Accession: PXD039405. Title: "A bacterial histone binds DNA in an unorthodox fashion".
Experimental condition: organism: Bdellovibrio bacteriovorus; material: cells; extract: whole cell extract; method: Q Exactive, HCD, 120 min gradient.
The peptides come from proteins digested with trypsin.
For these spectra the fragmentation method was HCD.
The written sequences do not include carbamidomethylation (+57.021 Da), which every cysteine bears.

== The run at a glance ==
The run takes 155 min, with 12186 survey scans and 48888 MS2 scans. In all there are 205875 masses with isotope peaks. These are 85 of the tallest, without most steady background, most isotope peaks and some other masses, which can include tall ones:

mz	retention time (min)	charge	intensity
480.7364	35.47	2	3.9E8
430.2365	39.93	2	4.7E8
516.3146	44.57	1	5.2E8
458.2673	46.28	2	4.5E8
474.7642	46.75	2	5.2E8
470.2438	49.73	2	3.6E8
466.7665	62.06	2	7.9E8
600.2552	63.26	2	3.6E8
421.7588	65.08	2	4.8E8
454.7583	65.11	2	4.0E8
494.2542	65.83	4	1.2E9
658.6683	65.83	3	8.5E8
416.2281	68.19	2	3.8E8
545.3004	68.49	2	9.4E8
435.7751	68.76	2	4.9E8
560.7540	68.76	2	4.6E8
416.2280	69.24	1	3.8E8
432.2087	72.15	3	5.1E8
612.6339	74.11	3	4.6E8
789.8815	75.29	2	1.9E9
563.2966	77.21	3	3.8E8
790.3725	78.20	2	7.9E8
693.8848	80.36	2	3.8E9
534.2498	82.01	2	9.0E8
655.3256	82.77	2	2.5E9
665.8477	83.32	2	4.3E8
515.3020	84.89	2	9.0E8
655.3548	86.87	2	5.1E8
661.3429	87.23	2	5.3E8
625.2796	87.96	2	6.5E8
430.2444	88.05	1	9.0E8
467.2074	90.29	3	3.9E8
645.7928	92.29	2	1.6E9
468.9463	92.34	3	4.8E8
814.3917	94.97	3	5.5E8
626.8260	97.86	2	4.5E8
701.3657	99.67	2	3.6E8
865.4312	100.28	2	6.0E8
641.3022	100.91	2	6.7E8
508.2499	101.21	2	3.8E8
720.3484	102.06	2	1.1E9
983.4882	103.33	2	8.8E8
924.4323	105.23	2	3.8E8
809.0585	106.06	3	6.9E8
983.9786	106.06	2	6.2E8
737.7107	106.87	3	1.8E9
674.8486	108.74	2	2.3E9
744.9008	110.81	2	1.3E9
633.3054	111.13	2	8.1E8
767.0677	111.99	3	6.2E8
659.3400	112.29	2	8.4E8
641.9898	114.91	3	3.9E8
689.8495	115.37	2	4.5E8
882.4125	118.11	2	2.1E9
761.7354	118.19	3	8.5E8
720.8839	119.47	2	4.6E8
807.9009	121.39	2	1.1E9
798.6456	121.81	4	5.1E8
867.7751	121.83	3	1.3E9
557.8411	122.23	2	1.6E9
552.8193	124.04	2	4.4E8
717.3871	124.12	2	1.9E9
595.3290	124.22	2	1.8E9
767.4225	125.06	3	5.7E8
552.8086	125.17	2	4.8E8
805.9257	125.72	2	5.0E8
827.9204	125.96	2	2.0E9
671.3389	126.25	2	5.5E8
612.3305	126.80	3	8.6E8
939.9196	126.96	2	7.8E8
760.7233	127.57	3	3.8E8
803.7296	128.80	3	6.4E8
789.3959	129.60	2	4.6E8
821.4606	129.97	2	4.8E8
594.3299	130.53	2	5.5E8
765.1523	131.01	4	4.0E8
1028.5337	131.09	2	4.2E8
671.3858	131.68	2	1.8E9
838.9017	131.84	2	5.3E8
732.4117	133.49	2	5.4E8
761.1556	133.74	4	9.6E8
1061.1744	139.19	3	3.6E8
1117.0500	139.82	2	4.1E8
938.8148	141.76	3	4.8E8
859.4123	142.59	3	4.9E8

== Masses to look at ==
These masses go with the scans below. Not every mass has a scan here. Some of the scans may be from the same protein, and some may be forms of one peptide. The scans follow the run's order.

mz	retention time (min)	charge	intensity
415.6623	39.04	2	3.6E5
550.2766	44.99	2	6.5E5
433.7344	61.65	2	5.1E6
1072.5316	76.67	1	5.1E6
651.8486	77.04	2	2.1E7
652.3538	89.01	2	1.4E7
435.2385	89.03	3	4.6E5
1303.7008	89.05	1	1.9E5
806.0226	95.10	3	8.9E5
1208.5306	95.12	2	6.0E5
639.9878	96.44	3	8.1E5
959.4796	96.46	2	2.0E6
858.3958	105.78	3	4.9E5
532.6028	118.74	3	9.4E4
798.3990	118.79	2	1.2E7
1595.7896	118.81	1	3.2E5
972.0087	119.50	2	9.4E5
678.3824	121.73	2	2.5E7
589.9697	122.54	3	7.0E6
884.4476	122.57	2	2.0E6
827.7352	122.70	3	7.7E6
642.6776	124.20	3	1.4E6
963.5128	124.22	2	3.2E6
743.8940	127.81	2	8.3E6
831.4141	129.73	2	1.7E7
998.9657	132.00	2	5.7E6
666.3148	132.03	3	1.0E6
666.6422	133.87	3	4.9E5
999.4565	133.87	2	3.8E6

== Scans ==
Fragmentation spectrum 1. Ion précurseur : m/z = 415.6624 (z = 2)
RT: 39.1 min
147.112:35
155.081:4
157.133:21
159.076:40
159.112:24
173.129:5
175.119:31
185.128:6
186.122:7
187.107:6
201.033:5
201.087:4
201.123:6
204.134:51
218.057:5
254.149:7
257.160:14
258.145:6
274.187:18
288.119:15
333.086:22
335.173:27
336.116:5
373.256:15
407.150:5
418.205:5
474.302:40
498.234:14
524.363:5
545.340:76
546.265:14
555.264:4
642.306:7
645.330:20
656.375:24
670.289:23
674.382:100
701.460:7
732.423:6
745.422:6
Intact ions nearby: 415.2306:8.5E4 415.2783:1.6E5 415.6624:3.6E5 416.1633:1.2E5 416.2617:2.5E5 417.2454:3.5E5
Possible identities:
1. CGDYMGK: confident
Annotation: 204.134 -> y2; 147.112 -> y1; 335.173 -> y3; 670.289 -> y6; 333.086 -> b3; 498.234 -> y4; 186.122 -> y2-H2O; 187.107 -> y2-NH3; 336.116 -> int(GDY); 218.057 -> b2; 407.150 -> prec-NH3(2+)

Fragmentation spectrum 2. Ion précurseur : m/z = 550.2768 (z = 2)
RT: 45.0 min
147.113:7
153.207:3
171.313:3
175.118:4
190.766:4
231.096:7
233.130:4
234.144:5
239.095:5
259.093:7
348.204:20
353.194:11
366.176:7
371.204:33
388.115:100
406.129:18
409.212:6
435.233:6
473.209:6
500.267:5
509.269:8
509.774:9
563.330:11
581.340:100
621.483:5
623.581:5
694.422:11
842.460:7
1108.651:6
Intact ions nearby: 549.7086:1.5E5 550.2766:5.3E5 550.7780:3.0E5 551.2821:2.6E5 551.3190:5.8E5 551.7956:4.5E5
Possible identities:
1. EEM(ox)IPLHSK: confident
Annotation: 388.115 -> b3-H2O; 581.340 -> y5; 371.204 -> y3; 348.204 -> int(PLH); 406.129 -> b3; 563.330 -> y5-H2O; 694.422 -> y6; 353.194 -> y3-H2O; 147.113 -> y1; 259.093 -> b2; 231.096 -> a2; 435.233 -> int(PLHS); 234.144 -> y2

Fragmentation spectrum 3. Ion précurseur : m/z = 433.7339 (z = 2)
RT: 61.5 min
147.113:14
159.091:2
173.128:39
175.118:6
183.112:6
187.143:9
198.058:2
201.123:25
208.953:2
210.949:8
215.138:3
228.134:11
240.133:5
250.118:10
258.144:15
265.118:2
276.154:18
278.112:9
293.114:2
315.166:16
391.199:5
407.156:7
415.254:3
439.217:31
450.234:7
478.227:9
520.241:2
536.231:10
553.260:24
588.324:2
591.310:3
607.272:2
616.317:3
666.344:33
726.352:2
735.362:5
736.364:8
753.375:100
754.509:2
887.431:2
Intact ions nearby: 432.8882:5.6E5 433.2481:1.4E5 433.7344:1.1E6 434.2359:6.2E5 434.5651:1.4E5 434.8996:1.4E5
Possible identities:
1. ISLNYEK: confident
Annotation: 753.375 -> y6; 173.128 -> a2; 666.344 -> y5; 439.217 -> y3; 201.123 -> b2; 553.260 -> y4; 276.154 -> y2; 315.166 -> int(SLN); 258.144 -> y2-H2O; 147.113 -> y1; 228.134 -> int(LN); 250.118 -> int(NY-CO); 536.231 -> y4-NH3; 478.227 -> int(SLNY); 278.112 -> int(NY); 407.156 -> int(NYE); 183.112 -> b2-H2O; 391.199 -> int(LNY); 735.362 -> y6-H2O; 591.310 -> b5; 293.114 -> int(YE); 520.241 -> int(LNYE); 265.118 -> int(YE-CO)

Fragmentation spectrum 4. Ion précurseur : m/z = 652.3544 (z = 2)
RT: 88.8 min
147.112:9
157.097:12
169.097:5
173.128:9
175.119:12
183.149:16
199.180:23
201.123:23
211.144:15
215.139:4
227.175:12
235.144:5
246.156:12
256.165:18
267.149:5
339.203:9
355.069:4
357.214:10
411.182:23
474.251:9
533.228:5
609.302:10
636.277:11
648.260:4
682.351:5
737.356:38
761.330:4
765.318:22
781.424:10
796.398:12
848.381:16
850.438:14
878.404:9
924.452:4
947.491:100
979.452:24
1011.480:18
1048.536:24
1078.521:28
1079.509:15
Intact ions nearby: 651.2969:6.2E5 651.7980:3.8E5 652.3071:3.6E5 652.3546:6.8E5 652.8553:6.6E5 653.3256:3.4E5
Possible identities:
1. GVVTPIGAYAEAR: confident
Annotation: 947.491 -> y9; 737.356 -> y7; 1048.536 -> y10; 201.123 -> int(VT); 256.165 -> b3; 183.149 -> int(PI-CO); 211.144 -> int(PI); 850.438 -> y8; 175.119 -> y1; 157.097 -> b2; 246.156 -> y2; 357.214 -> b4; 609.302 -> y5; 474.251 -> y9(2+); 173.128 -> int(VT-CO); 339.203 -> b4-H2O

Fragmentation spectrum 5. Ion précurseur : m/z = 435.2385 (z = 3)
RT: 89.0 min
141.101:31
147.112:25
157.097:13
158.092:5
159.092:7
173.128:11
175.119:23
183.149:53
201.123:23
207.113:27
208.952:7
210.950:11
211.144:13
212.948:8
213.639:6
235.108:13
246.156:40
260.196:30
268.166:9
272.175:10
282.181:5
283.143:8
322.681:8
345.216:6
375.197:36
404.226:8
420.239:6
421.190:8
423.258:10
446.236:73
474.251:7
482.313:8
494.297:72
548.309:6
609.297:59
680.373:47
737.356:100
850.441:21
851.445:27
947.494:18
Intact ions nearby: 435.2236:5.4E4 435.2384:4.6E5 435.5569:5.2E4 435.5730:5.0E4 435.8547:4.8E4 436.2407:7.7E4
The same neutral mass as scan 4, in a different charge state and at about the same time. The peaks in common include that scan's b2, y1, y2, y5, y7, y8, y9 and y9(2+).
Possible identities:
1. GVVTPIGAYAEAR: confident
Annotation: 737.356 -> y7; 446.236 -> y4; 609.297 -> y5; 183.149 -> int(PI-CO); 246.156 -> y2; 375.197 -> y3; 207.113 -> int(AY-CO); 201.123 -> int(VT); 175.119 -> y1; 850.441 -> y8; 947.494 -> y9; 211.144 -> int(PI); 157.097 -> b2; 235.108 -> int(AY); 173.128 -> int(VT-CO); 268.166 -> int(PIG); 474.251 -> y9(2+); 158.092 -> y1-NH3

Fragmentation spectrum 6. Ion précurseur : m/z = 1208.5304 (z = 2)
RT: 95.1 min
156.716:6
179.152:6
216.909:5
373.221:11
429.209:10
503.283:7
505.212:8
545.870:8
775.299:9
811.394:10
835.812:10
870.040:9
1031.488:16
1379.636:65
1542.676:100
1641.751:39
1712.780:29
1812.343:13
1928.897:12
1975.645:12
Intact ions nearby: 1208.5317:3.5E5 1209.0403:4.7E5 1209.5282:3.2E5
Possible identities:
1. VNCDGSAAVYGQYGYSSYTPTR: probable
Annotation: 1542.676 -> y13; 1379.636 -> y12; 1641.751 -> y14; 1712.780 -> y15; 1031.488 -> y9; 373.221 -> y3; 811.394 -> y7; 775.299 -> b8

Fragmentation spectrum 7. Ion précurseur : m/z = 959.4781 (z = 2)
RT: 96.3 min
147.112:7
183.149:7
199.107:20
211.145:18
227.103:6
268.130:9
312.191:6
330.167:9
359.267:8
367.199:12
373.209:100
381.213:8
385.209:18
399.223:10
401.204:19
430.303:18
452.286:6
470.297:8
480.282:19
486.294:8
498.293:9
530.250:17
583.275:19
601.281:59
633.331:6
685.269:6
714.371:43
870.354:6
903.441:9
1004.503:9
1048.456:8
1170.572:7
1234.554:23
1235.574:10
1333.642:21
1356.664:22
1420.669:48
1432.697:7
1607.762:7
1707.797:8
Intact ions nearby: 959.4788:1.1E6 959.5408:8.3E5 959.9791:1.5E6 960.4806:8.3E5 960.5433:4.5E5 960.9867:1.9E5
Possible identities:
1. IPTSVSVDDSGQVM(ox)IPEK: confident
Annotation: 373.209 -> y3; 1420.669 -> y13; 1234.554 -> y11; 1356.664 -> y13-CH4SO; 1333.642 -> y12; 199.107 -> int(PT); 480.282 -> b5-H2O; 401.204 -> int(VSVD); 385.209 -> int(PTSV); 211.145 -> b2; 399.223 -> b4; 1004.503 -> y9; 498.293 -> b5; 486.294 -> y4; 381.213 -> b4-H2O; 470.297 -> a5; 1707.797 -> y16; 1170.572 -> y11-CH4SO; 147.112 -> y1; 183.149 -> a2; 633.331 -> y5; 312.191 -> b3; 227.103 -> int(PE)

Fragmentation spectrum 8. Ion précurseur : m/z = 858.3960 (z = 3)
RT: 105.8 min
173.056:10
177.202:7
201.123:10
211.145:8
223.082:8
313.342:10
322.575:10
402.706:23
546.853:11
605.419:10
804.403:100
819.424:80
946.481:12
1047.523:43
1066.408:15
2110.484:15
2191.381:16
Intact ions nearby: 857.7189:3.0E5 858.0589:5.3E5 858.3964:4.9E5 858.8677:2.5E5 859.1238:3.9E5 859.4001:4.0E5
Possible identities:
1. DFPM(ox)SVNSASSGETVTAAPASGMVSR picked at isotope +1: possible
Annotation: 804.403 -> y8; 1047.523 -> y11; 402.706 -> y8(2+); 946.481 -> y10; 201.123 -> int(TV)

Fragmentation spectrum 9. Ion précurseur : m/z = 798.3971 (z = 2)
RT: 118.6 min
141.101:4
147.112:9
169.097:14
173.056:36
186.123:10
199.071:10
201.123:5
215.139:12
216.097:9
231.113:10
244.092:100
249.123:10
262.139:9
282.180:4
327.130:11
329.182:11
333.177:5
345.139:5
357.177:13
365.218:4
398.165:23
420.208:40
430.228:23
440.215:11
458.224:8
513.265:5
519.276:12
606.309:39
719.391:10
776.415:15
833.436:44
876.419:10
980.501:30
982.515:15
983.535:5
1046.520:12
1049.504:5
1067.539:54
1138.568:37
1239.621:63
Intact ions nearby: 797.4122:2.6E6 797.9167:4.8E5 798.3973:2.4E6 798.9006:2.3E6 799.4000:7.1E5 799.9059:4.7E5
Possible identities:
1. DGAITASFGGISVSADK: confident
Annotation: 244.092 -> b3; 1239.621 -> y13; 1067.539 -> y11; 833.436 -> y9; 420.208 -> y4; 606.309 -> y6; 1138.568 -> y12; 173.056 -> b2; 980.501 -> y10; 430.228 -> a5; 776.415 -> y8; 357.177 -> b4; 215.139 -> int(IT); 519.276 -> y5; 329.182 -> a4; 440.215 -> b5-H2O; 719.391 -> y7; 262.139 -> y2; 216.097 -> a3; 147.112 -> y1; 458.224 -> b5; 333.177 -> y3; 201.123 -> int(IS)

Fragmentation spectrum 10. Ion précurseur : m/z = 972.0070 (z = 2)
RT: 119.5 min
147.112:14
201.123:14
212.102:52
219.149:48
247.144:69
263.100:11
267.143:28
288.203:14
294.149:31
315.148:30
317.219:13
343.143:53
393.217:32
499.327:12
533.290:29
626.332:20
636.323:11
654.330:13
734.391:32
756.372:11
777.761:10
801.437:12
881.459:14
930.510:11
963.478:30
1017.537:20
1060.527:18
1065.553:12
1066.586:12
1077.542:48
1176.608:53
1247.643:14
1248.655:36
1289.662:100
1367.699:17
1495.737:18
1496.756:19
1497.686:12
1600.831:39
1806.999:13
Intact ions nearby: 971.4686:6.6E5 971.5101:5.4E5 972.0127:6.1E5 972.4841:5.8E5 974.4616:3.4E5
Possible identities:
1. FVVTGASGSAALFGNAVVM(ox)K picked at isotope +1: probable
Annotation: 247.144 -> b2; 219.149 -> a2; 1248.655 -> b14-H2O M+1; 393.217 -> y3; 734.391 -> y7; 294.149 -> y2; 533.290 -> y10(2+); 1495.737 -> y16; 1367.699 -> y14; 1247.643 -> b14-H2O; 881.459 -> y8; 147.112 -> y1; 499.327 -> y5-CH4SO

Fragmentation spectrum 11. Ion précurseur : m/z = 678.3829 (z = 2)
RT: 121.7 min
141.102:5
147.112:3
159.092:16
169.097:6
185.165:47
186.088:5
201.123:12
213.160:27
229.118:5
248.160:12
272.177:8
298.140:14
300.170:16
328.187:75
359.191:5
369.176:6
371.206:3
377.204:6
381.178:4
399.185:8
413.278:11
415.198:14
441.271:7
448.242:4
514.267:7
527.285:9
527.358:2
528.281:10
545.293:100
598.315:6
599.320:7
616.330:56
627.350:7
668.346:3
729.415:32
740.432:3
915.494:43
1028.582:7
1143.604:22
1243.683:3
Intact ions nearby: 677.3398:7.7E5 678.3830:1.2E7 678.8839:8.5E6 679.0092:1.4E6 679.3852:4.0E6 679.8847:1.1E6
Possible identities:
1. IVDIWLAPAETK: confident
Annotation: 545.293 -> y5; 328.187 -> b3; 616.330 -> y6; 185.165 -> a2; 915.494 -> y8; 729.415 -> y7; 213.160 -> b2; 1143.604 -> y10; 300.170 -> int(IW); 159.092 -> W immonium; 415.198 -> int(DIW); 298.140 -> int(PAE); 201.123 -> int(DI-CO); 248.160 -> y2; 413.278 -> a4; 528.281 -> int(DIWL); 527.285 -> y5-H2O; 399.185 -> int(PAET); 272.177 -> int(IW-CO); 1028.582 -> y9; 441.271 -> b4; 627.350 -> b5; 514.267 -> int(VDIW); 169.097 -> int(AP); 598.315 -> y6-H2O; 369.176 -> int(APAE); 377.204 -> y3; 359.191 -> y3-H2O; 141.102 -> int(AP-CO); 229.118 -> int(DI); 448.242 -> y4; 371.206 -> int(WLA); 147.112 -> y1; 740.432 -> b6

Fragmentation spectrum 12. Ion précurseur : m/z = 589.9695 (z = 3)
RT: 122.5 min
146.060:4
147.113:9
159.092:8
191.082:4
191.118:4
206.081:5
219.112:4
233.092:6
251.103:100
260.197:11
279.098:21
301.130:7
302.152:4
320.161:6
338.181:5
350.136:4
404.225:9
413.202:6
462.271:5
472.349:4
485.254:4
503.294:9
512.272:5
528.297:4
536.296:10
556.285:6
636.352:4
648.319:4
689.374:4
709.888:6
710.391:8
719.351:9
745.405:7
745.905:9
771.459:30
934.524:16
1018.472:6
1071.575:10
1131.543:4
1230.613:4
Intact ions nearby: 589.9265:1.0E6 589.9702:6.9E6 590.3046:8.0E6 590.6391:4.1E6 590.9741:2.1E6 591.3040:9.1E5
Possible identities:
1. DYAFTVHYPSDLVLK: confident
Annotation: 251.103 -> a2; 771.459 -> y7; 279.098 -> b2; 934.524 -> y8; 260.197 -> y2; 536.296 -> y9(2+); 1071.575 -> y9; 147.113 -> y1; 745.905 -> y13(2+) M+1; 710.391 -> y12(2+) M+1; 301.130 -> int(HY); 745.405 -> y13(2+); 709.888 -> y12(2+); 413.202 -> int(PSDL); 320.161 -> int(AFT); 512.272 -> int(PSDLV); 338.181 -> int(TVH); 472.349 -> y4; 302.152 -> int(AFT-H2O); 191.118 -> int(AF-CO); 219.112 -> int(AF); 636.352 -> y11(2+); 350.136 -> b3; 485.254 -> int(FTVH)

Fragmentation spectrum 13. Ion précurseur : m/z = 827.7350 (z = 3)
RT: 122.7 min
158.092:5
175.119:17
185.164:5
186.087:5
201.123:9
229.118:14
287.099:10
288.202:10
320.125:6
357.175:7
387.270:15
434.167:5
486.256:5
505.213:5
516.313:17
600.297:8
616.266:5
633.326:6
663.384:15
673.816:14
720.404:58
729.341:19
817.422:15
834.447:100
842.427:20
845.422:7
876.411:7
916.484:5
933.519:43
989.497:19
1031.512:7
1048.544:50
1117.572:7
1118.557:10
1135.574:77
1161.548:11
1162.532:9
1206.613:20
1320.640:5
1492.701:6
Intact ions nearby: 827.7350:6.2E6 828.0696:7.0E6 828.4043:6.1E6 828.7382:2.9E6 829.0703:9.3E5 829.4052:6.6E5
Possible identities:
1. IDQKDELFGDNASDVNGFEVLR: confident
Annotation: 834.447 -> y7; 1135.574 -> y10; 720.404 -> y6; 1048.544 -> y9; 933.519 -> y8; 842.427 -> b7; 1206.613 -> y11; 989.497 -> b8; 729.341 -> b6; 175.119 -> y1; 516.313 -> y4; 387.270 -> y3; 817.422 -> y7-NH3; 663.384 -> y5; 229.118 -> b2; 673.816 -> b12(2+); 1161.548 -> b10; 1118.557 -> y10-NH3; 287.099 -> int(GDN); 288.202 -> y2; 201.123 -> a2; 600.297 -> b5; 1031.512 -> y9-NH3; 1117.572 -> y10-H2O; 357.175 -> b3; 1492.701 -> y14; 320.125 -> int(FGD); 434.167 -> int(FGDN); 1320.640 -> y12; 916.484 -> y8-NH3; 186.087 -> int(NA); 486.256 -> int(KDEL); 158.092 -> y1-NH3

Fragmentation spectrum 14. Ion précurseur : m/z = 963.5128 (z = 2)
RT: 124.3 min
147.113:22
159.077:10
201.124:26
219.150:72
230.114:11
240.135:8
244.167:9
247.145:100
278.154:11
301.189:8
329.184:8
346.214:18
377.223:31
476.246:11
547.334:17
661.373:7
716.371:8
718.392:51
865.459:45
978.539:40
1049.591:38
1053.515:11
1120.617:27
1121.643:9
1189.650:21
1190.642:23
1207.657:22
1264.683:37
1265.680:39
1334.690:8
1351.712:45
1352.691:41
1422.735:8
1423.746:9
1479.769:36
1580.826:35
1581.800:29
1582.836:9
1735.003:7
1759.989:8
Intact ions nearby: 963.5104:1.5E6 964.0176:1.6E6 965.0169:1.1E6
Possible identities:
1. FVVTGASGSAALFGNAVVMK: confident
Annotation: 247.145 -> b2; 219.150 -> a2; 718.392 -> y7; 865.459 -> y8; 1351.712 -> y14; 978.539 -> y9; 1265.680 -> y13 M+1; 1049.591 -> y10; 1264.683 -> y13; 1479.769 -> y16; 1580.826 -> y17; 377.223 -> y3; 1120.617 -> y11; 201.124 -> int(VT); 1190.642 -> b13-H2O; 147.113 -> y1; 1207.657 -> y12; 1189.650 -> y12-H2O; 346.214 -> b3; 547.334 -> y5; 278.154 -> y2; 230.114 -> int(TGA); 159.077 -> int(TG); 1423.746 -> y15 M+1; 329.184 -> int(VTGA); 1334.690 -> y14-NH3; 1422.735 -> y15; 661.373 -> y6

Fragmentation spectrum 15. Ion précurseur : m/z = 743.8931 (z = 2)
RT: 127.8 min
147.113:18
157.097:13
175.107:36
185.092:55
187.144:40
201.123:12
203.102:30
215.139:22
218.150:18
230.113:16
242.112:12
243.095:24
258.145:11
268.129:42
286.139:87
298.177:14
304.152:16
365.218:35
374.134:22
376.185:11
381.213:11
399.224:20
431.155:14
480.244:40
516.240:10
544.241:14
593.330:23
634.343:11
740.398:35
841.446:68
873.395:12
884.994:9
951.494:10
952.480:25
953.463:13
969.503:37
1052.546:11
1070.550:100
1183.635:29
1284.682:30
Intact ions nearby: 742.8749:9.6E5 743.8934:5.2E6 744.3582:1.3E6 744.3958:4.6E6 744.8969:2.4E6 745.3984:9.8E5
Possible identities:
1. TTTLTQTFLDFAK: confident
Annotation: 1070.550 -> y9; 286.139 -> b3-H2O; 841.446 -> y7; 185.092 -> b2-H2O; 187.144 -> int(TL-CO); 480.244 -> y4; 969.503 -> y8; 175.107 -> a2; 740.398 -> y6; 365.218 -> y3; 203.102 -> b2; 1284.682 -> y11; 1183.635 -> y10; 952.480 -> y8-NH3; 593.330 -> y5; 215.139 -> int(TL); 399.224 -> b4-H2O; 147.113 -> y1; 218.150 -> y2; 304.152 -> b3; 230.113 -> int(TQ); 201.123 -> y2-NH3; 1052.546 -> y9-H2O; 376.185 -> int(FLD); 951.494 -> y8-H2O

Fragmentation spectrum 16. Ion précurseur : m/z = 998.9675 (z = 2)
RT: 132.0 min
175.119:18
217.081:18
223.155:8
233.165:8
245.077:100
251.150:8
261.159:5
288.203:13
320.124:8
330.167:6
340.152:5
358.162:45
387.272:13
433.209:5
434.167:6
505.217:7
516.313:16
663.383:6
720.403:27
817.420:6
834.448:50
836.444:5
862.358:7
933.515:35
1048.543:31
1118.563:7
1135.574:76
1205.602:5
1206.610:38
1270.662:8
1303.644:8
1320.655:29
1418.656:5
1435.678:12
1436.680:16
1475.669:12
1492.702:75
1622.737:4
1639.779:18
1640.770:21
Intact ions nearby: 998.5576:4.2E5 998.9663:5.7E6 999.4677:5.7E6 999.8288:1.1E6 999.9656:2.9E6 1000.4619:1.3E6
Relative to scan 13, this peptide measures about 484.26 Da lighter. Shared peaks include that scan's y6, y7, y8, y9, y10, y11, y12 and y14. Shifted by that mass: scan 13's b6 to 245.077 (b2 here), b7 to 358.162 (b3 here).
Possible identities:
1. DELFGDNASDVNGFEVLR: confident
Annotation: 245.077 -> b2; 1135.574 -> y10; 1492.702 -> y14; 834.448 -> y7; 358.162 -> b3; 1206.610 -> y11; 933.515 -> y8; 1048.543 -> y9; 1320.655 -> y12; 720.403 -> y6; 1640.770 -> y15 M+1; 217.081 -> a2; 1639.779 -> y15; 175.119 -> y1; 516.313 -> y4; 1436.680 -> y13 M+1; 288.203 -> y2; 387.272 -> y3; 1435.678 -> y13; 1475.669 -> y14-NH3; 233.165 -> int(LF-CO); 320.124 -> int(FGD); 862.358 -> b8; 817.420 -> y7-NH3; 330.167 -> a3; 434.167 -> int(FGDN); 663.383 -> y5; 1418.656 -> y13-NH3; 340.152 -> b3-H2O; 261.159 -> int(LF); 433.209 -> int(LFGD); 1622.737 -> y15-NH3

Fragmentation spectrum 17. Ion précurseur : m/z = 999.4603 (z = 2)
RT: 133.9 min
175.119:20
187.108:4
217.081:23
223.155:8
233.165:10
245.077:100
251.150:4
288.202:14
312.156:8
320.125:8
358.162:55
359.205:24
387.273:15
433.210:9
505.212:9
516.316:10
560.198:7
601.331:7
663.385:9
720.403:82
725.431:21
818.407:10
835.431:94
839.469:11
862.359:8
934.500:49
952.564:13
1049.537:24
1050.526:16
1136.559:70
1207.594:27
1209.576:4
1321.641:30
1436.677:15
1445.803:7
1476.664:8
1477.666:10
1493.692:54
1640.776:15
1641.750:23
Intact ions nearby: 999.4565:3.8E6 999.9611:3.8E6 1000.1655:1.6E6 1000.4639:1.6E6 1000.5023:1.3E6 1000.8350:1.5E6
Relative to scan 16, the neutral mass is about 0.99 Da heavier. The peaks in common include that scan's b3, b8, y1, y2, y3, y4, y5 and y6. Moved by the same mass: that scan's y7 to 835.431, y8 to 934.500, y9 to 1049.537, y10 to 1136.559, y11 to 1207.594.
Possible identities:
1. DELFGDNASDVN(deam)GFEVLR: confident
Annotation: 245.077 -> b2; 835.431 -> y7; 720.403 -> y6; 1136.559 -> y10; 358.162 -> b3; 1493.692 -> y14; 934.500 -> y8; 1321.641 -> y12; 1207.594 -> y11; 1049.537 -> y9; 217.081 -> a2; 175.119 -> y1; 387.273 -> y3; 1436.677 -> y13; 1640.776 -> y15; 288.202 -> y2; 818.407 -> y7-NH3; 516.316 -> y4; 1477.666 -> y14-NH3 M+1; 663.385 -> y5; 433.210 -> int(LFGD); 320.125 -> int(FGD); 862.359 -> b8; 1476.664 -> y14-NH3

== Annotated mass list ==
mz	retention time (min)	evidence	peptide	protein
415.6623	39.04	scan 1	CGDYMGK	frpC
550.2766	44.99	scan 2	EEM(ox)IPLHSK	frpC
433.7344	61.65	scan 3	ISLNYEK	frpC
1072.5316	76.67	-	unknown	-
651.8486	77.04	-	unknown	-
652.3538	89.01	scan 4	GVVTPIGAYAEAR	frpC
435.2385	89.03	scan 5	GVVTPIGAYAEAR	frpC
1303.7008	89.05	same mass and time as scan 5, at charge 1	GVVTPIGAYAEAR	frpC
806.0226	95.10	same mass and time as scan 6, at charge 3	VNCDGSAAVYGQYGYSSYTPTR	frpC
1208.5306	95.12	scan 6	VNCDGSAAVYGQYGYSSYTPTR	frpC
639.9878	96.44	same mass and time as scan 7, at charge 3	IPTSVSVDDSGQVM(ox)IPEK	frpC
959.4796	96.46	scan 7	IPTSVSVDDSGQVM(ox)IPEK	frpC
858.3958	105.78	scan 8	DFPM(ox)SVNSASSGETVTAAPASGMVSR picked at isotope +1 (uncertain)	frpC, if the peptide is right
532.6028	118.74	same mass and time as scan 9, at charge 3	DGAITASFGGISVSADK	frpC
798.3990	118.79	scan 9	DGAITASFGGISVSADK	frpC
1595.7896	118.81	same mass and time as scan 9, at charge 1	DGAITASFGGISVSADK	frpC
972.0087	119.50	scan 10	FVVTGASGSAALFGNAVVM(ox)K picked at isotope +1	frpC
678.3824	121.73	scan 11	IVDIWLAPAETK	frpC
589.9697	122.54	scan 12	DYAFTVHYPSDLVLK	frpC
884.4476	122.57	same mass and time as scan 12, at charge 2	DYAFTVHYPSDLVLK	frpC
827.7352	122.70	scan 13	IDQKDELFGDNASDVNGFEVLR	frpC
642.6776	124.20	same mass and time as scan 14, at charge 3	FVVTGASGSAALFGNAVVMK	frpC
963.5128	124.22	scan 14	FVVTGASGSAALFGNAVVMK	frpC
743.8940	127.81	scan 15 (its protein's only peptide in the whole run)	TTTLTQTFLDFAK	DNA 3'-5' helicase (A0A1Z3N5H0) (rests on one peptide)
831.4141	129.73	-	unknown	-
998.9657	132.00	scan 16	DELFGDNASDVNGFEVLR	frpC
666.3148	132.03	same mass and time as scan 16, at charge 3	DELFGDNASDVNGFEVLR	frpC
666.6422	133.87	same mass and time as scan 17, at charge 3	DELFGDNASDVN(deam)GFEVLR	frpC
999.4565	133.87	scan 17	DELFGDNASDVN(deam)GFEVLR	frpC

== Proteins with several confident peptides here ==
- Scans 1, 2, 3, 4, 5, 6, 7, 9, 10, 11, 12, 13, 14, 16 and 17: 12 peptides of Hemolysin-type calcium binding protein / bacteriocin (frpC, Q6ML14). These scans cover residues 99-113, 129-148, 151-168, 182-203, 205-228, 298-319, 354-362, 366-385 and 403-414 of its 418 residues. Scan 8 may belong here too.